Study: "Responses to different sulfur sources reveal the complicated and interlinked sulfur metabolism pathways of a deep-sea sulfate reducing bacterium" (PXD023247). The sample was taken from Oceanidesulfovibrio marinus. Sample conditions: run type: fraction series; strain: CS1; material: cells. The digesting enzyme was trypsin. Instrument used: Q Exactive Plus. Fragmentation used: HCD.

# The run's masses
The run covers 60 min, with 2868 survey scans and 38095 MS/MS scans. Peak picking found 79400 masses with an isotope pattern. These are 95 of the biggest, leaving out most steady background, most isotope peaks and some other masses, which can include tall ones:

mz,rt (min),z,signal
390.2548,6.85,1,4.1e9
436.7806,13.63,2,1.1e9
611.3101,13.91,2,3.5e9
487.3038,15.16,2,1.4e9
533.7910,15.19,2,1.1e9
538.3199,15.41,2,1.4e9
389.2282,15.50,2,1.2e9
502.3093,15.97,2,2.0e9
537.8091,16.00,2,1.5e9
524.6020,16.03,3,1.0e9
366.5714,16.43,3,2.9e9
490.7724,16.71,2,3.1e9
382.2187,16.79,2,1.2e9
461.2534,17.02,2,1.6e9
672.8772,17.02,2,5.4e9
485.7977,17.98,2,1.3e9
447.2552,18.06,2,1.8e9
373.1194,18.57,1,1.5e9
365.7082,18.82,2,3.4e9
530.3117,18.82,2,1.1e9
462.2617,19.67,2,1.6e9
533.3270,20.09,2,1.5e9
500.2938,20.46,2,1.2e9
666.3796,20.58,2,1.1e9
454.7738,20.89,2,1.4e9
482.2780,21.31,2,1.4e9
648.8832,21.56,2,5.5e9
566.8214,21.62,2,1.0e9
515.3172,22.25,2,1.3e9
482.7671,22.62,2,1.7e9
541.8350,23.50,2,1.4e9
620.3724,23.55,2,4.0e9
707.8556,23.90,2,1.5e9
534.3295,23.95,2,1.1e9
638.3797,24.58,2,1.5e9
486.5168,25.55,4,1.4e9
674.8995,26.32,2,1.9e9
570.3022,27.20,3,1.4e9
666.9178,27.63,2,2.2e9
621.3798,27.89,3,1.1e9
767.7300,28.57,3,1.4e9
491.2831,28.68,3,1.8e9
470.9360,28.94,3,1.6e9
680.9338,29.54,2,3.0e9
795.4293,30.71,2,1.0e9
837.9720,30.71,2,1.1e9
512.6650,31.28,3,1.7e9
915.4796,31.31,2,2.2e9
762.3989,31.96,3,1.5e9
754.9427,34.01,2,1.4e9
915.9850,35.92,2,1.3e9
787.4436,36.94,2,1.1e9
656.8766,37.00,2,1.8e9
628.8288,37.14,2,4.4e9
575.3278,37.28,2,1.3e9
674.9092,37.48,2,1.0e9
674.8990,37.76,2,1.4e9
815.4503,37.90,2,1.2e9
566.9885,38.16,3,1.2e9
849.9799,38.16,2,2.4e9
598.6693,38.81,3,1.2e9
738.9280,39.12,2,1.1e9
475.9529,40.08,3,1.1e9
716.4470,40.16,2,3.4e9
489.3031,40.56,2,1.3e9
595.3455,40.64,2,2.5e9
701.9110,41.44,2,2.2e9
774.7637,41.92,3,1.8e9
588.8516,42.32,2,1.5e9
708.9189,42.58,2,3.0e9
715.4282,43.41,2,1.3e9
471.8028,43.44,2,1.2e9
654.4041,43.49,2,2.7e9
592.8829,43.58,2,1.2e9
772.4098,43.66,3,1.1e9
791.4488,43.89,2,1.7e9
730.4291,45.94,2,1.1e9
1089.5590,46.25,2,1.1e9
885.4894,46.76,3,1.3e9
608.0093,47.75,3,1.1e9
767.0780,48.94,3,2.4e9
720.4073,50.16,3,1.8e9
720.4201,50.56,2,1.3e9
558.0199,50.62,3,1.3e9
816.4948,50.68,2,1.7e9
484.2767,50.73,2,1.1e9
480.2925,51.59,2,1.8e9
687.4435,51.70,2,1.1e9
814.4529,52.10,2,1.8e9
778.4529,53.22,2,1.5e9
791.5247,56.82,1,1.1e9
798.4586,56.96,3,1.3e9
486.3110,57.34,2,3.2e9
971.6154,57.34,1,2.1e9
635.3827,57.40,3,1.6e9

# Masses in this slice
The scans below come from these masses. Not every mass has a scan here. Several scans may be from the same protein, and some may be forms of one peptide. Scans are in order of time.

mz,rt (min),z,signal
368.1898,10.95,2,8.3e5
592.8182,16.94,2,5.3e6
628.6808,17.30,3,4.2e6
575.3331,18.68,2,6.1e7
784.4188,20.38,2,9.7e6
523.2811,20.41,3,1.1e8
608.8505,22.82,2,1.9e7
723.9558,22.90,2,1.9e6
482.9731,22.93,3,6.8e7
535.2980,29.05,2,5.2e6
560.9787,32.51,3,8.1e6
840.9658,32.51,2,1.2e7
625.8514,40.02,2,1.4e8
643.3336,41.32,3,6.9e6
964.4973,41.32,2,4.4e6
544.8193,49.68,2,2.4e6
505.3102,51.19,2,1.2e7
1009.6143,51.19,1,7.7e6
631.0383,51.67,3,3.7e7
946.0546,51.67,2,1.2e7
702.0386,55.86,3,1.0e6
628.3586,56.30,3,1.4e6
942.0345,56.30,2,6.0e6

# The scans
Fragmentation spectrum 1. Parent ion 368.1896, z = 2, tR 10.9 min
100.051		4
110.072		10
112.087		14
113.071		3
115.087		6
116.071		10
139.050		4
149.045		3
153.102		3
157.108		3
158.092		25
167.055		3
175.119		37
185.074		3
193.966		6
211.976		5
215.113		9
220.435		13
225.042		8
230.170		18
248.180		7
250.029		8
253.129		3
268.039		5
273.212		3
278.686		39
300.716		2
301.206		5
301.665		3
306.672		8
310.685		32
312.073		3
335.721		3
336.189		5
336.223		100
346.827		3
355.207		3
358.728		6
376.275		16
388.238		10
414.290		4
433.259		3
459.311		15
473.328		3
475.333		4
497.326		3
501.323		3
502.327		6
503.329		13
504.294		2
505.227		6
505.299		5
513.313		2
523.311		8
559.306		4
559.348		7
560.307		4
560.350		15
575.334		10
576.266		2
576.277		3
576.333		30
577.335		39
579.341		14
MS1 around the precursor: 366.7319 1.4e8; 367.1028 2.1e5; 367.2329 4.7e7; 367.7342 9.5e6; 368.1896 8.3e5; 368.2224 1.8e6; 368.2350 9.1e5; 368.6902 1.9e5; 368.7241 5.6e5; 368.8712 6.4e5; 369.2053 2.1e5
Marked peaks: no assignments
Best match: unknown

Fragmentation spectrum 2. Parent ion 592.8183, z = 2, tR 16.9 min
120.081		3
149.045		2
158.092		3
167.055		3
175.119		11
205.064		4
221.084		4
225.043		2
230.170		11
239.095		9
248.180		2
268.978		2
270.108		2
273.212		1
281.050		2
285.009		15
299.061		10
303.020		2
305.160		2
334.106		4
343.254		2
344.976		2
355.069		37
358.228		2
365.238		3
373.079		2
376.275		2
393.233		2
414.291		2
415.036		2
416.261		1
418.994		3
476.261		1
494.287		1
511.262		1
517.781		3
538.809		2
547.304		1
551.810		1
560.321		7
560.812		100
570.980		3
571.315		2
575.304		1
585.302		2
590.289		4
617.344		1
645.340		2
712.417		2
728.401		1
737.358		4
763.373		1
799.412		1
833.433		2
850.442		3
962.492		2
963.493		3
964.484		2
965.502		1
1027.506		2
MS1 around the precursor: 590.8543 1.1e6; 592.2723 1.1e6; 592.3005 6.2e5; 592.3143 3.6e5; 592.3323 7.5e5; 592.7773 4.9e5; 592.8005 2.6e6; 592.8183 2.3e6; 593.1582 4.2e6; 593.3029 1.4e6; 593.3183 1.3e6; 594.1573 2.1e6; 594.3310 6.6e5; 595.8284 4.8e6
Marked peaks:
y1 +R 175.119
y4 +AGL 416.261
b1 +[+229.1629]-Y 393.233
y1-NH3 158.092
y8-CH4SO 728.401
b7-CH4SO 833.433
a1 365.238
tag ion 230.170
Best match: [+229.1629]-YAAM[+15.9949]SAGLR
Probability correct: 40%
From: 2-oxoacid:ferredoxin oxidoreductase subunit beta (DQK91_11440, A0A6P1ZIK0), if the peptide is right

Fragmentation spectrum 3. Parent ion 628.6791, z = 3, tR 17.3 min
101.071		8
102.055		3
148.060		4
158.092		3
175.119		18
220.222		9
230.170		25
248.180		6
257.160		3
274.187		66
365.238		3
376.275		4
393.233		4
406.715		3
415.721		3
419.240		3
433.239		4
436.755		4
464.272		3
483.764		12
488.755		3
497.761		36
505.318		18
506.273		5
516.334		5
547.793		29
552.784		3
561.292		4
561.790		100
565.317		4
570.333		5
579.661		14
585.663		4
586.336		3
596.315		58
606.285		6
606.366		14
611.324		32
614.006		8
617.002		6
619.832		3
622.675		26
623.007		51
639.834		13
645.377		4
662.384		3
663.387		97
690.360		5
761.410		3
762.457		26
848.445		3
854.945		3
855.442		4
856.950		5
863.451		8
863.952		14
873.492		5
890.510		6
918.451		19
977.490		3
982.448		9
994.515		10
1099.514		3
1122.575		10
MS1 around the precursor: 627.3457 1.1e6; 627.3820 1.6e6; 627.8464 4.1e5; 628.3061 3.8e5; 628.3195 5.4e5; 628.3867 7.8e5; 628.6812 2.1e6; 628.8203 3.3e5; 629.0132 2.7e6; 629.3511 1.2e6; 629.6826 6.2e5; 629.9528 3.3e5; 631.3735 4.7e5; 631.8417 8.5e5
Marked peaks:
y1 +E 148.060
y2 +K[+229.1629] 505.318
y3 +T 606.366
y4 +G 663.387
y5 +V 762.457
y6 +Q 890.510
b6^2 433.239
b7 +E 994.515
b7^2 497.761
b8 +Q 1122.575
b8^2 561.790
b9^2 +V 611.324
b10^2 +G 639.834
b11^2 +T 690.360
y4-H2O 645.377
y6-NH3 873.492
y6-H2O^2 436.755
b5-NH3 761.410
b6-NH3 848.445
b7-NH3 977.490
b7-H2O^2 488.755
b8-H2O^2 552.784
precursor-H2O^3 622.675
precursor-NH3^3 623.007
int GTK[+229.1629] 516.334
immonium Q 101.071
immonium E 102.055
tag ion 230.170
Best match: [+229.1629]-RFGSTSEQVGTK[+229.1629]E
Probability correct: 99%
From: Isoprenyl transferase (DQK91_00345, A0A6P1ZPG1)

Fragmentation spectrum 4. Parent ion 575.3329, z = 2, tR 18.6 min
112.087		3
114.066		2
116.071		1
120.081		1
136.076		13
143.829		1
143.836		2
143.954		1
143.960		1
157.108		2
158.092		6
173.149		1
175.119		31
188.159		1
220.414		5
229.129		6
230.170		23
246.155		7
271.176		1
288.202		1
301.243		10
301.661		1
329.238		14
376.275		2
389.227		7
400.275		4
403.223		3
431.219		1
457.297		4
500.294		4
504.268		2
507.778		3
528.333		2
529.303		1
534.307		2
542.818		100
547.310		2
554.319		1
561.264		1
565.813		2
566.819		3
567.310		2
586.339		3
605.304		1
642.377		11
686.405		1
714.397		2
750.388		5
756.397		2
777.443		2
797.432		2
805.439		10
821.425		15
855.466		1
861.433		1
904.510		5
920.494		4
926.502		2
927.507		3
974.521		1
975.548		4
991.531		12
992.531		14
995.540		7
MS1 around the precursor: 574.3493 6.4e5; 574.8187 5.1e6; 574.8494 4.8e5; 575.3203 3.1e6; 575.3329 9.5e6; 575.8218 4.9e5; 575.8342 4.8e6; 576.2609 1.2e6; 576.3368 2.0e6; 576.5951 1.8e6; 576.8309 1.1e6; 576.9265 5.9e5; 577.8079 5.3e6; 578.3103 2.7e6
Marked peaks:
y1 +R 175.119
y2 +A 246.155
y7 750.388
y8 +A 821.425
b1 +[+229.1629]-V 329.238
b2 +A 400.275
b3 +G 457.297
b4 +A 528.333
b5 +N 642.377
b6 +Y 805.439
b7 +V 904.510
b8 +A 975.548
y1-H2O 157.108
y1-NH3 158.092
y2-NH3 229.129
y5-NH3 605.304
a1 301.243
a6 777.443
precursor-NH3^2 566.819
immonium R-NH3 112.087
immonium Y 136.076
tag ion 230.170
Best match: [+229.1629]-VAGANYVAR
Probability correct: 99%
From: 2-oxoacid:ferredoxin oxidoreductase subunit beta (DQK91_11440, A0A6P1ZIK0)
Probable co-eluting peptide: [+229.1629]-VQEQM[+15.9949]LR, 2+, precursor 574.82. Ions: y2 288.202, b3 586.339, b4 714.397, b5 861.433, b6 974.521

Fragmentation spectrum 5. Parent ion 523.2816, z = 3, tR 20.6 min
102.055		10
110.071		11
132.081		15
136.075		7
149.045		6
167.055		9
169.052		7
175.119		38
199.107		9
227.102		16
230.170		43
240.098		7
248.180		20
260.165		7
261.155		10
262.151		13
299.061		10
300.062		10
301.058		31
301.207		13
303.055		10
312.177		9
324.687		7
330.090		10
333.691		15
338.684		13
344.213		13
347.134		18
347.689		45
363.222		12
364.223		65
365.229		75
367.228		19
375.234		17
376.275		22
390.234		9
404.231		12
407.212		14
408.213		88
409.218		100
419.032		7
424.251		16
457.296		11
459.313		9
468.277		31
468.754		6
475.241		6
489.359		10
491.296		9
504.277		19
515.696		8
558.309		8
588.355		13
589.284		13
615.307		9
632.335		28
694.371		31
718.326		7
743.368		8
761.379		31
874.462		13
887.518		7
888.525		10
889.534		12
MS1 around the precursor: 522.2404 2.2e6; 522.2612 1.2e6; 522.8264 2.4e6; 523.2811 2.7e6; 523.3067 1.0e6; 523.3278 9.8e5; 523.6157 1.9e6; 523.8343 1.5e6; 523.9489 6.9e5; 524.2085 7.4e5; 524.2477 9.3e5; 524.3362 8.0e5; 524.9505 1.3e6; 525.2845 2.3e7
Marked peaks:
y1 +R 175.119
y2 +S 262.151
y3 +L 375.234
y4 +E 504.277
y5 +Q 632.335
y6 +E 761.379
y7 +I 874.462
b1 +[+229.1629]-H 367.228
b2 +T 468.277
b4 +PE 694.371
b4^2 347.689
b5^2 +I 404.231
b6^2 +E 468.754
y5-NH3 615.307
y6-H2O 743.368
b4-H2O^2 338.684
immonium E 102.055
immonium H 110.071
tag ion 230.170
Best match: [+229.1629]-HTPEIEQELSR
Probability correct: 99%
From: N-acetyl-gamma-glutamyl-phosphate reductase (argC, A0A6P1ZKI7)

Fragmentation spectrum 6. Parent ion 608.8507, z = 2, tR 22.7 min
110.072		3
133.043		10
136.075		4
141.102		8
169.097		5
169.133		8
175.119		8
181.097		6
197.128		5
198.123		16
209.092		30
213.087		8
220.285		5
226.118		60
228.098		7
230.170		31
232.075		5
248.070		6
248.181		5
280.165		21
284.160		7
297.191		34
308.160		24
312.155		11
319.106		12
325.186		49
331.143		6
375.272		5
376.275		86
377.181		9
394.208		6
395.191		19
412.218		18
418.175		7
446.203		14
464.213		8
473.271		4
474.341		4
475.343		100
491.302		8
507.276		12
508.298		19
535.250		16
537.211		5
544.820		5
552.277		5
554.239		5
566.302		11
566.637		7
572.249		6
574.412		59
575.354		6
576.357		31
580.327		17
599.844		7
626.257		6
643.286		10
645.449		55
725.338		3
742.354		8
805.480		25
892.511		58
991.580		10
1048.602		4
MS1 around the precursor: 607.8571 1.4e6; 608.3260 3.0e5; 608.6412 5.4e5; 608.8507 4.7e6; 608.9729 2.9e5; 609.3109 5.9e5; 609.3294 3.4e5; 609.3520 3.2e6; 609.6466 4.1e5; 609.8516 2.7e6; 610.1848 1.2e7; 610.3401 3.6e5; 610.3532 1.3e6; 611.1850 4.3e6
Marked peaks: no assignments
Best match: no peptide assigned

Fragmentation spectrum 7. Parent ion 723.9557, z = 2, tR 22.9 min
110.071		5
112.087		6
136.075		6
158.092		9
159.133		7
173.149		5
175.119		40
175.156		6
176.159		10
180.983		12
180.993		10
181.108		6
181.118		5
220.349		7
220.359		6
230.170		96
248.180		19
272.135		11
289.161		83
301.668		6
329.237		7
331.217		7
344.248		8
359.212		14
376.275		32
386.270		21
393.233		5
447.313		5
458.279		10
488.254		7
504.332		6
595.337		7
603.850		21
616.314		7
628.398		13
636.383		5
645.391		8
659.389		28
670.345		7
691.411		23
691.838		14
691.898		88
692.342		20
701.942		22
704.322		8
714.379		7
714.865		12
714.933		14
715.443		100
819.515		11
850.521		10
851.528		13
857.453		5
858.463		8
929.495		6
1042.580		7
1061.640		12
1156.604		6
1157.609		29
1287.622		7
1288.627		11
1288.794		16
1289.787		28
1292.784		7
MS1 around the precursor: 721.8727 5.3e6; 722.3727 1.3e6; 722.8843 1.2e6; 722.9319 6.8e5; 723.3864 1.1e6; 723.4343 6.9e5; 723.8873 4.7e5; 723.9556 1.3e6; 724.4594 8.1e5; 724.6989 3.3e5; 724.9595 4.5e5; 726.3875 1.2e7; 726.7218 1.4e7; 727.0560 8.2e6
Marked peaks:
y1 +K[+229.1629] 376.275
y2 +Q 504.332
y5 +ITT 819.515
y7 +IE 1061.640
b1 +[+229.1629]-R 386.270
b3 +IE 628.398
precursor-NH3^2 715.443
immonium R-NH3 112.087
tag ion 230.170
Best match: [+229.1629]-RIEITTQK[+229.1629]
Probability correct: 98%
From: Hsp20/alpha crystallin family protein (DQK91_13535, A0A6P1ZF78)

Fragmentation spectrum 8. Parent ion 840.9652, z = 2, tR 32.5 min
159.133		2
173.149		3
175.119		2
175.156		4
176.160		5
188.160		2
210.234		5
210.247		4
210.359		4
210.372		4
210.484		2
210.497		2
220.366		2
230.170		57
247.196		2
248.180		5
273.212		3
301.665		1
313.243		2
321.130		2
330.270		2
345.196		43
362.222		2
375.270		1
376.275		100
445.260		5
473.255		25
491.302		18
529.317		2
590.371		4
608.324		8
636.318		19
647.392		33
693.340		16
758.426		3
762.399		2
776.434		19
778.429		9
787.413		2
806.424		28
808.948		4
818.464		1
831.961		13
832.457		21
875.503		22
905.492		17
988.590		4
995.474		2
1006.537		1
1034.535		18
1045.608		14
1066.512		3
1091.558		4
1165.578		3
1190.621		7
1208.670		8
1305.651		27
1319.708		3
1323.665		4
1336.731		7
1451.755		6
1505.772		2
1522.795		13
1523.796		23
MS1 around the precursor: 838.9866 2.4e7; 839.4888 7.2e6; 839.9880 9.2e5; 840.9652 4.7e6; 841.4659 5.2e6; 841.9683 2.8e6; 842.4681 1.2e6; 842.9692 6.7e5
Marked peaks:
y1 +K[+229.1629] 376.275
y2 +D 491.302
y3 +V 590.371
y4 +G 647.392
y5 +E 776.434
y6 +V 875.503
y7 +I 988.590
y8 +G 1045.608
y9 +Y 1208.670
y10 +Q 1336.731
b1 +[+229.1629]-D 345.196
b2 +Q 473.255
b3 +Y 636.318
b4 +G 693.340
b5 +I 806.424
b6 +V 905.492
b7 +E 1034.535
b8 +G 1091.558
b9 +V 1190.621
b10 +D 1305.651
y5-H2O 758.426
y10-NH3 1319.708
a2 445.260
a3 608.324
a5 778.429
a7 1006.537
precursor-H2O^2 831.961
precursor-NH3^2 832.457
tag ion 230.170
Best match: [+229.1629]-DQYGIVEGVDK[+229.1629]
Probability correct: 99%
From: NADH-quinone oxidoreductase subunit B (nuoB, A0A6P1ZN19)

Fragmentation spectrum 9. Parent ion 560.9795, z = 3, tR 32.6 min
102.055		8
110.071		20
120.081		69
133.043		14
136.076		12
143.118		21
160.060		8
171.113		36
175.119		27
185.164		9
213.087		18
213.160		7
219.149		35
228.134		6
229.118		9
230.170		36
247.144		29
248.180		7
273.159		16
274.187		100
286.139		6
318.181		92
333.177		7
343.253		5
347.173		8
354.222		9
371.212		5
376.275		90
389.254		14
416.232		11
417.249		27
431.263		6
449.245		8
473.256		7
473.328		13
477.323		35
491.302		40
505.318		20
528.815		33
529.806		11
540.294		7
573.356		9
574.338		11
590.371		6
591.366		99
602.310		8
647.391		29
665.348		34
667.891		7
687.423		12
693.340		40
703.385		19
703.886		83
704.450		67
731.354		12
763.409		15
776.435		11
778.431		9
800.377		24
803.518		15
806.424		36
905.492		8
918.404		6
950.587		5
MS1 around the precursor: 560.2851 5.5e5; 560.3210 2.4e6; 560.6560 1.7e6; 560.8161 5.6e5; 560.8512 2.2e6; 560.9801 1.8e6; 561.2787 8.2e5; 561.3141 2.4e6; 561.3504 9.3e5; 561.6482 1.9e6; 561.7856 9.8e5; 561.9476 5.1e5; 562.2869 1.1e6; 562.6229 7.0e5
The same neutral mass as scan 8, at another charge and at about the same time. Recurring here: that scan's b4, b5, b6, y1, y2, y3, y4 and y5.
Marked peaks:
y1 +K[+229.1629] 376.275
y2 +D 491.302
y3 +V 590.371
y4 +G 647.391
y5 +E 776.435
b2 +[+229.1629]-DQ 473.256
b4 +YG 693.340
b5 +I 806.424
b6 +V 905.492
a4 665.348
a5 778.431
immonium E 102.055
immonium Y 136.076
tag ion 230.170
Best match: [+229.1629]-DQYGIVEGVDK[+229.1629]
Probability correct: 99%
From: NADH-quinone oxidoreductase subunit B (nuoB, A0A6P1ZN19)

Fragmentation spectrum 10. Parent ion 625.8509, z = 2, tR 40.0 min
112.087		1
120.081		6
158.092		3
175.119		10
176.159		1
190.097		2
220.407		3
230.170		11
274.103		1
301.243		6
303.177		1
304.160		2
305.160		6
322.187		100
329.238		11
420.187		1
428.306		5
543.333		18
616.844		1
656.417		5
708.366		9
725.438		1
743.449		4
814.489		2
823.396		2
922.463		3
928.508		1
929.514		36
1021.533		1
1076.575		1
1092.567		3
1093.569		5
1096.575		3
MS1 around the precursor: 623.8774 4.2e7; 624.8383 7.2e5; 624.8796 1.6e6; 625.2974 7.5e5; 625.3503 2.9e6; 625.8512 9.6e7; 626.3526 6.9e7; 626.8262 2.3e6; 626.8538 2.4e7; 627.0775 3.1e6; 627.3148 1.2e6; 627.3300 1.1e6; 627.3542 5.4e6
Marked peaks:
y1 +R 175.119
y2 +F 322.187
y6 708.366
y7 +D 823.396
y8 +V 922.463
b1 +[+229.1629]-V 329.238
b2 +V 428.306
b3 +D 543.333
b4 +L 656.417
b5 +S 743.449
b6 +A 814.489
b7 +D 929.514
b8 +F 1076.575
y1-NH3 158.092
y2-NH3 305.160
y3-NH3 420.187
b5-H2O 725.438
a1 301.243
precursor-H2O^2 616.844
int SAD 274.103
immonium R-NH3 112.087
immonium F 120.081
tag ion 230.170
Best match: [+229.1629]-VVDLSADFR
Probability correct: 99%
From: N-acetyl-gamma-glutamyl-phosphate reductase (argC, A0A6P1ZKI7)

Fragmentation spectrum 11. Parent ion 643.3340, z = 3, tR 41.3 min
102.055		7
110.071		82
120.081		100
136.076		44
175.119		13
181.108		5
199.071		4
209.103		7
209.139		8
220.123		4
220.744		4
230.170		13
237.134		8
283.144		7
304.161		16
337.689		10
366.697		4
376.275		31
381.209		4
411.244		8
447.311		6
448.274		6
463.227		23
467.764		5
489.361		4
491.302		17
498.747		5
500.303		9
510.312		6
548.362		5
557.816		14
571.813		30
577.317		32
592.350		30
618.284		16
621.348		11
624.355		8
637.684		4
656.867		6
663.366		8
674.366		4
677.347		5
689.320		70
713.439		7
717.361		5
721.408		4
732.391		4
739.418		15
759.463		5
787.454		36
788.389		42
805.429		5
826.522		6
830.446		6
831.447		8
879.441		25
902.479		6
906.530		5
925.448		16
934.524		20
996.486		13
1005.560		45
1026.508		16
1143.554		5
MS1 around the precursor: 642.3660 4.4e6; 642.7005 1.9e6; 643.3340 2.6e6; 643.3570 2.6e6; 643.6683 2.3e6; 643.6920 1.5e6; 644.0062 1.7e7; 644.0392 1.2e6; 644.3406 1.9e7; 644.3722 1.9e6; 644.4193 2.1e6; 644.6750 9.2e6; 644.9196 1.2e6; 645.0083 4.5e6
Marked peaks:
y1 +K[+229.1629] 376.275
y2 +D 491.302
y3 +T 592.350
y4 +F 739.418
y5 +Y 902.479
b3 +[+229.1629]-QAA 500.303
b4 +Y 663.366
b6 +SE 879.441
b7 +F 1026.508
y4-H2O 721.408
b5-H2O 732.391
immonium E 102.055
immonium F 120.081
immonium Y 136.076
tag ion 230.170
Best match: [+229.1629]-QAAYSEFYFTDK[+229.1629]
Probability correct: 99%
From: Isoprenyl transferase (DQK91_00345, A0A6P1ZPG1)

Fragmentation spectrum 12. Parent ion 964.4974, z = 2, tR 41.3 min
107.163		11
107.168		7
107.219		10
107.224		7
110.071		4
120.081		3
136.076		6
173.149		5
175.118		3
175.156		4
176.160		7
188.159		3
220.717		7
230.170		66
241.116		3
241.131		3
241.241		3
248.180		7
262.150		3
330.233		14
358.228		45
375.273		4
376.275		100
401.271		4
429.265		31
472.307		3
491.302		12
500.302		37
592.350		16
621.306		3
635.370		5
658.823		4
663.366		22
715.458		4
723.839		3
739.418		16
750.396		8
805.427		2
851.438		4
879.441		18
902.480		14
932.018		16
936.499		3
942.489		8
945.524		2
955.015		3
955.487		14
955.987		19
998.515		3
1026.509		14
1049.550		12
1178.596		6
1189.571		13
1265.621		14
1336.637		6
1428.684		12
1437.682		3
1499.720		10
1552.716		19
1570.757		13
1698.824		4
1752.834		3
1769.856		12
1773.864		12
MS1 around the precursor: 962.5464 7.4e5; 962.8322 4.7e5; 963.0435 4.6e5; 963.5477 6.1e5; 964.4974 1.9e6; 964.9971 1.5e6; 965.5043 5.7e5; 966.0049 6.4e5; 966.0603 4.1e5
Same neutral mass as scan 11, in a different charge state and at about the same time. Recurring here: scan 11's b4, b6, b7, y1, y2, y3, y4 and y5.
Marked peaks:
y1 +K[+229.1629] 376.275
y2 +D 491.302
y3 +T 592.350
y4 +F 739.418
y5 +Y 902.480
y6 +F 1049.550
y7 +E 1178.596
y8 +S 1265.621
y9 +Y 1428.684
y10 +A 1499.720
y11 +A 1570.757
b1 +[+229.1629]-Q 358.228
b2 +A 429.265
b3 +A 500.302
b4 +Y 663.366
b5 +S 750.396
b6 +E 879.441
b7 +F 1026.509
b8 +Y 1189.571
b9 +F 1336.637
b10 +T 1437.682
b11 +D 1552.716
a1 330.233
a2 401.271
a3 472.307
a4 635.370
a6 851.438
a7 998.515
precursor-H2O^2 955.487
precursor-NH3^2 955.987
immonium F 120.081
immonium Y 136.076
tag ion 230.170
Best match: [+229.1629]-QAAYSEFYFTDK[+229.1629]
Probability correct: 99%
From: Isoprenyl transferase (DQK91_00345, A0A6P1ZPG1)

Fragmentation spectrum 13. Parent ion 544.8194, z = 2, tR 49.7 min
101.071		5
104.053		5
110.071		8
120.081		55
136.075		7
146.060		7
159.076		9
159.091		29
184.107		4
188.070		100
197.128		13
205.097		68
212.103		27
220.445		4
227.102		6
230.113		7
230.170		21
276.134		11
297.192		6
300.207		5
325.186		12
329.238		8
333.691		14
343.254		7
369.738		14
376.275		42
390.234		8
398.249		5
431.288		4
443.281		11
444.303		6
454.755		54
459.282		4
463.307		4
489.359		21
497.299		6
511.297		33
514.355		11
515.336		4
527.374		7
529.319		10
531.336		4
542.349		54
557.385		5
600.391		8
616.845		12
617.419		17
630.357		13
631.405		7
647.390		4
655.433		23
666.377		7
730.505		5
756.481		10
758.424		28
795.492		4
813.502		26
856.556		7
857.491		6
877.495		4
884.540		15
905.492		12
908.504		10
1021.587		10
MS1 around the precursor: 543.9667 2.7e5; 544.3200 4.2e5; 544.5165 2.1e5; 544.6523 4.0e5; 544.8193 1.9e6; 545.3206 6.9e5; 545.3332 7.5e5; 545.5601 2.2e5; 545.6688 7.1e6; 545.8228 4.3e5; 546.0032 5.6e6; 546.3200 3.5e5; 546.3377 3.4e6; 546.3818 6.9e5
Marked peaks:
y1 +W 205.097
y2 +A 276.134
b1 +[+229.1629]-V 329.238
b2 +N 443.281
b3 +V 542.349
b4 +I 655.433
b5 +T 756.481
b6 +G 813.502
b7 +A 884.540
b6-H2O 795.492
a3 514.355
int TGA-H2O 212.103
int TGA 230.113
immonium W 159.091
tag ion 230.170
Best match: [+229.1629]-VNVITGAW
Probability correct: 99%
From: ABC transporter substrate-binding protein (E8L03_12700, A0ABX6NI48)

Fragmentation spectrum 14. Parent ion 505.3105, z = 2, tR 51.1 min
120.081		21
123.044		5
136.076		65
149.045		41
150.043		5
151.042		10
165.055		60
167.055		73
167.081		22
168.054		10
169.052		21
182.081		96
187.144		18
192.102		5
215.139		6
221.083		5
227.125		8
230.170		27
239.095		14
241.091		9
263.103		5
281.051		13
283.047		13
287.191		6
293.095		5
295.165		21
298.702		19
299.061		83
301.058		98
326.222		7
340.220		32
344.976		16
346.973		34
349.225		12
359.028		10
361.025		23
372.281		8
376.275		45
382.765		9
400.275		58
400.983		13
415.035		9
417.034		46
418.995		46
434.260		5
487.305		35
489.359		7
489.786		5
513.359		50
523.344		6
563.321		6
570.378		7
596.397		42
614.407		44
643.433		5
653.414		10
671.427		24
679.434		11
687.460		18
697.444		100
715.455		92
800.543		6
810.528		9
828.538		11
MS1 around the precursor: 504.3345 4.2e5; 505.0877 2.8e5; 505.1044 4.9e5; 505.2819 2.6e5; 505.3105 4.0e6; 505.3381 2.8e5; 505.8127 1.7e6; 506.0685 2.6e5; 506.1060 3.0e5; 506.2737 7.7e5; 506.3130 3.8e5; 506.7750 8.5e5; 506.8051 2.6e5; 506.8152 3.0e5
Marked peaks:
y1 +Y 182.081
y2 +L 295.165
b1 +[+229.1629]-G 287.191
b2 +I 400.275
b3 +L 513.359
b4 +T 614.407
b5 +T 715.455
b6 +L 828.538
b4-H2O 596.397
b5-H2O 697.444
b6-H2O 810.528
a2 372.281
a5 687.460
a6 800.543
immonium Y 136.076
tag ion 230.170
Best match: [+229.1629]-GILTTLY
Probability correct: 99%
From: N-acetyl-gamma-glutamyl-phosphate reductase (argC, A0A6P1ZKI7)

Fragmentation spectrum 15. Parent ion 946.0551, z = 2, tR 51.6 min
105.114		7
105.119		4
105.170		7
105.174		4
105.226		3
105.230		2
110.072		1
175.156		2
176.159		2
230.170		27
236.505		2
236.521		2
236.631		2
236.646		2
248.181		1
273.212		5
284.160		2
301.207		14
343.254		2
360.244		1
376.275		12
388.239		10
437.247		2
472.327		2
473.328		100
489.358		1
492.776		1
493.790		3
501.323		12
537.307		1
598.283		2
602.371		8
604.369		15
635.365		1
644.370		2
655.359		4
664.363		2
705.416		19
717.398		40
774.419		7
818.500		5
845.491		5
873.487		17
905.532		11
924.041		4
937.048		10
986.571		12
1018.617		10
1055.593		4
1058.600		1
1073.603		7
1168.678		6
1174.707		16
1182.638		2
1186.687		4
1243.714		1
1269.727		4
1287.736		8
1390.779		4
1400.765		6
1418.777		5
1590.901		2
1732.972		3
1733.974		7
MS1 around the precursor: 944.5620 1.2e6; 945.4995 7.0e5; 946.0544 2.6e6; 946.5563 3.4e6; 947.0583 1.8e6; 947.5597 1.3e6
Marked peaks:
y1 +K[+229.1629] 376.275
y2 +P 473.328
y3 +M 604.369
y4 +T 705.416
y5 +I 818.500
y6 +S 905.532
y7 +L 1018.617
y9 +GV 1174.707
y11 +TD 1390.779
y13 +SL 1590.901
b1 +[+229.1629]-A 301.207
b2 +S 388.239
b3 +L 501.323
b4 +T 602.371
b5 +D 717.398
b6 +G 774.419
b7 +V 873.487
b8 +L 986.571
b9 +S 1073.603
b10 +I 1186.687
b11 +T 1287.736
b12 +M 1418.777
b9-H2O 1055.593
b10-H2O 1168.678
b11-H2O 1269.727
b12-H2O 1400.765
a1 273.212
a2 360.244
a7 845.491
precursor-H2O^2 937.048
tag ion 230.170
Best match: [+229.1629]-ASLTDGVLSITMPK[+229.1629]
Probability correct: 99%
From: Hsp20/alpha crystallin family protein (DQK91_13530, A0A6P1ZIB0)

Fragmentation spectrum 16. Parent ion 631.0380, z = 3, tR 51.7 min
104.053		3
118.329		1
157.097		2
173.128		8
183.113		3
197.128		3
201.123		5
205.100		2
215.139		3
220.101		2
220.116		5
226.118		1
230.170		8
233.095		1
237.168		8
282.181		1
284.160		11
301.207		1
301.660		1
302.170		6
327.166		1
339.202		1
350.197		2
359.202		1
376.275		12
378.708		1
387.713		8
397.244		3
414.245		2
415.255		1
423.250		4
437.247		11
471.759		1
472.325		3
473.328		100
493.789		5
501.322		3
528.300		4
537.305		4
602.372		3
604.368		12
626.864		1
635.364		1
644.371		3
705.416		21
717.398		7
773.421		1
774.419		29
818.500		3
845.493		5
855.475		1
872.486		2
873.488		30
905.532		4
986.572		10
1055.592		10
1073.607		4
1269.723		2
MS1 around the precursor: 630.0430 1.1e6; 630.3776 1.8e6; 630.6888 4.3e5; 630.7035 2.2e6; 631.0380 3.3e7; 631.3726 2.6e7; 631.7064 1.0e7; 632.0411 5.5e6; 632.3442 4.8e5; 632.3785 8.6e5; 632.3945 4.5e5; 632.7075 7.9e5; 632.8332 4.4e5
Same neutral mass as scan 15, at another charge and at about the same time. The peaks in common include that scan's b8, b9, y1, y2, y3, y4, y5 and y6.
Marked peaks:
y1 +K[+229.1629] 376.275
y2 +P 473.328
y2^2 237.168
y3 +M 604.368
y4 +T 705.416
y5 +I 818.500
y6 +S 905.532
b1 +[+229.1629]-A 301.207
b3 +SL 501.322
b4 +T 602.372
b5 +D 717.398
b6 +G 774.419
b7 +V 873.488
b8 +L 986.572
b9 +S 1073.607
b7-H2O 855.475
b9-H2O 1055.592
b11-H2O 1269.723
a7 845.493
int GV 157.097
int SL-CO 173.128
int SL-H2O 183.113
int LT-H2O 197.128
int SL 201.123
int TM-CO 205.100
int LT 215.139
int TM 233.095
int SLT-H2O 284.160
int SLT 302.170
int LSIT 415.255
immonium M 104.053
tag ion 230.170
Best match: [+229.1629]-ASLTDGVLSITMPK[+229.1629]
Probability correct: 99%
From: Hsp20/alpha crystallin family protein (DQK91_13530, A0A6P1ZIB0)

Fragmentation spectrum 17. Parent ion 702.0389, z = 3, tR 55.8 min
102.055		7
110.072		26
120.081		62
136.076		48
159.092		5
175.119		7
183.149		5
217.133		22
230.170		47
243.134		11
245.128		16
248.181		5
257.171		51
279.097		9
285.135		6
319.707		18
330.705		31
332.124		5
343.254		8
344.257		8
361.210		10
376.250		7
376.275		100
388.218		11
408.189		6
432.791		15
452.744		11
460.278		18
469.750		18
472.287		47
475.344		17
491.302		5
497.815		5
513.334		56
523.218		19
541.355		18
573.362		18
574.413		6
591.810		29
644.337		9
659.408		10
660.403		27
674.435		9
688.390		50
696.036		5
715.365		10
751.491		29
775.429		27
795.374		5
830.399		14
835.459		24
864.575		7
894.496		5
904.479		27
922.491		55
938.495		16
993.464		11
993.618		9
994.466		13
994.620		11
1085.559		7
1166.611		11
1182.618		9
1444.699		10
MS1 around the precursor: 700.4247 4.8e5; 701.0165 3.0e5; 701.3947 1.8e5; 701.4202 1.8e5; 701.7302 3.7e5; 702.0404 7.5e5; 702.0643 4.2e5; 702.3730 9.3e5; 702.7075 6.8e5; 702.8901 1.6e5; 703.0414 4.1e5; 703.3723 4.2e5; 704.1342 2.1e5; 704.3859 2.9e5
Marked peaks:
y1 +K[+229.1629] 376.275
y2 +H 513.334
y2^2 257.171
y3 +F 660.403
y3^2 330.705
y4 +D 775.429
y4^2 388.218
y5 +Y 938.495
y5^2 469.750
y6 +F 1085.559
y7 +P 1182.618
y7^2 591.810
b1 +[+229.1629]-M 361.210
b2 +V 460.278
b3 +I 573.362
b4 +D 688.390
b5 +F 835.459
b6 +S 922.491
b8 +PF 1166.611
b10 +YD 1444.699
b6-H2O 904.479
a6 894.496
precursor-H2O^3 696.036
int PF-CO 217.133
int PF 245.128
int YD 279.097
int FH 285.135
int PFY 408.189
int PFYD 523.218
immonium H 110.072
immonium F 120.081
immonium Y 136.076
tag ion 230.170
Best match: [+229.1629]-MVIDFSPFYDFHK[+229.1629]
Probability correct: 99%
From: Hsp20/alpha crystallin family protein (DQK91_13530, A0A6P1ZIB0)

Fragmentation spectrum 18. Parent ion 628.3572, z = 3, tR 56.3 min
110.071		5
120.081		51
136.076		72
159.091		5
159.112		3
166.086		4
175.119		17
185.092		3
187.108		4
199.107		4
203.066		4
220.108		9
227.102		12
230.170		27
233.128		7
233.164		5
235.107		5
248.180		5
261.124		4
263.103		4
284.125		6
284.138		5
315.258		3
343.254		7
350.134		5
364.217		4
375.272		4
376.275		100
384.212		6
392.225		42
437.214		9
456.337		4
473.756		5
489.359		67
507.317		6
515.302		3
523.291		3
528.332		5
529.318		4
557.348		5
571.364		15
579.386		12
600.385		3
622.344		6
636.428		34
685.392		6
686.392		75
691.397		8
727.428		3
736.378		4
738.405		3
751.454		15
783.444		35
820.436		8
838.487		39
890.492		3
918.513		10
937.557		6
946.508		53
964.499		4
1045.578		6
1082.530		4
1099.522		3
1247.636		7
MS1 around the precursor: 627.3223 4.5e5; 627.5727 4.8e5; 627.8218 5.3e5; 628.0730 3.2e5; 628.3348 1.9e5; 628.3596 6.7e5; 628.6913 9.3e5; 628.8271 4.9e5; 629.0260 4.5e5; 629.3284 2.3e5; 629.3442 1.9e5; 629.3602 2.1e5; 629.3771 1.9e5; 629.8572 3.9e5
Marked peaks:
y1 +K[+229.1629] 376.275
y2 +L 489.359
y3 +F 636.428
y4 +D 751.454
y5 +S 838.487
y6 +V 937.557
b1 +[+229.1629]-I 343.254
b2 +L 456.337
b3 +D 571.364
b4 +D 686.392
b5 +P 783.444
b6 +Y 946.508
b7 +V 1045.578
b9 +SD 1247.636
a1 315.258
a6 918.513
int VS-CO 159.112
int VS 187.108
int SD 203.066
int PY-CO 233.128
int DF-CO 235.107
int PY 261.124
int DF 263.103
int SDF 350.134
immonium F 120.081
immonium Y 136.076
tag ion 230.170
Best match: [+229.1629]-ILDDPYVSDFLK[+229.1629]
Probability correct: 99%
From: ATP-grasp domain-containing protein (E8L03_03710, A0ABX6NLV3)

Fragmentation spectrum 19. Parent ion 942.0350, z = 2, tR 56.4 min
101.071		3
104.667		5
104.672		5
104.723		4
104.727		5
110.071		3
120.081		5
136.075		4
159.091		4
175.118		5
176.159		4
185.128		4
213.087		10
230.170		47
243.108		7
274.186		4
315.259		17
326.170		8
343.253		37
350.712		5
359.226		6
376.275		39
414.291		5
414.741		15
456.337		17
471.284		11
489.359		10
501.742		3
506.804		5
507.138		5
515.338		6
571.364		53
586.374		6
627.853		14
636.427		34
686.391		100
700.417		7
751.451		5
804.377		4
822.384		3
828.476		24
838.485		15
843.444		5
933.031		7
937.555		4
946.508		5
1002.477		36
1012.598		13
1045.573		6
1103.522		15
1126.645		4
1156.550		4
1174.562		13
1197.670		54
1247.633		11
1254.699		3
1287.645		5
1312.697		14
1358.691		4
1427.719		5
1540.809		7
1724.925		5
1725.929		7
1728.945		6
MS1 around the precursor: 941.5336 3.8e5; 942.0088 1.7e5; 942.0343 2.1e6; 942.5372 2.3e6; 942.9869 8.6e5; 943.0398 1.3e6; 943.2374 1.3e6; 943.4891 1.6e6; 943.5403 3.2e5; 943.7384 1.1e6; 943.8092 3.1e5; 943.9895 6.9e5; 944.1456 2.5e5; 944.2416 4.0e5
The same neutral mass as scan 18, at another charge and at about the same time. Shared peaks include that scan's b7, b9, y1, y2, y3, y4, y5 and y6.
Marked peaks:
y1 +K[+229.1629] 376.275
y2 +L 489.359
y3 +F 636.427
y4 +D 751.451
y5 +S 838.485
y6 +V 937.555
y8 +PY 1197.670
y9 +D 1312.697
y10 +D 1427.719
y11 +L 1540.809
b1 +[+229.1629]-I 343.253
b2 +L 456.337
b3 +D 571.364
b4 +D 686.391
b6 +PY 946.508
b7 +V 1045.573
b9 +SD 1247.633
a1 315.259
precursor-H2O^2 933.031
int DP 213.087
immonium F 120.081
immonium Y 136.075
tag ion 230.170
Best match: [+229.1629]-ILDDPYVSDFLK[+229.1629]
Probability correct: 99%
From: ATP-grasp domain-containing protein (E8L03_03710, A0ABX6NLV3)

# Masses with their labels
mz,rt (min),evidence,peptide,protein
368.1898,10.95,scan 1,unknown,-
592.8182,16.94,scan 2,[+229.1629]-YAAM[+15.9949]SAGLR (only a guess),"2-oxoacid:ferredoxin oxidoreductase subunit beta (A0A6P1ZIK0), if the peptide is right"
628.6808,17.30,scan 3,[+229.1629]-RFGSTSEQVGTK[+229.1629]E,Isoprenyl transferase (A0A6P1ZPG1)
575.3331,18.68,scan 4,[+229.1629]-VAGANYVAR,2-oxoacid:ferredoxin oxidoreductase subunit beta (A0A6P1ZIK0)
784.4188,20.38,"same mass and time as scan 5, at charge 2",[+229.1629]-HTPEIEQELSR,argC
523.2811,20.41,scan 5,[+229.1629]-HTPEIEQELSR,argC
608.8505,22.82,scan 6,unknown,-
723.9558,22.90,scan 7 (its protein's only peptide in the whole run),[+229.1629]-RIEITTQK[+229.1629],Hsp20/alpha crystallin family protein (A0A6P1ZF78) (rests on one peptide)
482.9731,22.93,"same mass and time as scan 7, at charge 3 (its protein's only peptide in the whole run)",[+229.1629]-RIEITTQK[+229.1629],Hsp20/alpha crystallin family protein (A0A6P1ZF78) (rests on one peptide)
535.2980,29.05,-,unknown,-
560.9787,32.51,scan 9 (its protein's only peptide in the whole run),[+229.1629]-DQYGIVEGVDK[+229.1629],nuoB (rests on one peptide)
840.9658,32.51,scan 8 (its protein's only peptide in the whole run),[+229.1629]-DQYGIVEGVDK[+229.1629],nuoB (rests on one peptide)
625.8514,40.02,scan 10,[+229.1629]-VVDLSADFR,argC
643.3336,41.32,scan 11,[+229.1629]-QAAYSEFYFTDK[+229.1629],Isoprenyl transferase (A0A6P1ZPG1)
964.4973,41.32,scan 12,[+229.1629]-QAAYSEFYFTDK[+229.1629],Isoprenyl transferase (A0A6P1ZPG1)
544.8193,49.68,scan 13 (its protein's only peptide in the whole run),[+229.1629]-VNVITGAW,ABC transporter substrate-binding protein (A0ABX6NI48) (rests on one peptide)
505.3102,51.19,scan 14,[+229.1629]-GILTTLY,argC
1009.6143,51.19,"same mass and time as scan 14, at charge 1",[+229.1629]-GILTTLY,argC
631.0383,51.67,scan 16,[+229.1629]-ASLTDGVLSITMPK[+229.1629],Hsp20/alpha crystallin family protein (A0A6P1ZIB0)
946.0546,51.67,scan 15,[+229.1629]-ASLTDGVLSITMPK[+229.1629],Hsp20/alpha crystallin family protein (A0A6P1ZIB0)
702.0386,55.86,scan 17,[+229.1629]-MVIDFSPFYDFHK[+229.1629],Hsp20/alpha crystallin family protein (A0A6P1ZIB0)
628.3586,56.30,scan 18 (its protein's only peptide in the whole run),[+229.1629]-ILDDPYVSDFLK[+229.1629],ATP-grasp domain-containing protein (A0ABX6NLV3) (rests on one peptide)
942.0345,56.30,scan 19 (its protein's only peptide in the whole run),[+229.1629]-ILDDPYVSDFLK[+229.1629],ATP-grasp domain-containing protein (A0ABX6NLV3) (rests on one peptide)

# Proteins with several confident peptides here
- Scans 3, 11 and 12: 2 peptides of Isoprenyl transferase (DQK91_00345, A0A6P1ZPG1). These scans cover residues 206-217 and 240-252 of its 252 residues.
- Scans 5, 10 and 14: 3 peptides of N-acetyl-gamma-glutamyl-phosphate reductase (argC, A0A6P1ZKI7). These scans cover residues 99-107, 215-225 and 245-251 of its 351 residues.
- Scans 15, 16 and 17: 2 peptides of Hsp20/alpha crystallin family protein (DQK91_13530, A0A6P1ZIB0). These scans cover residues 1-13 and 110-123 of its 135 residues.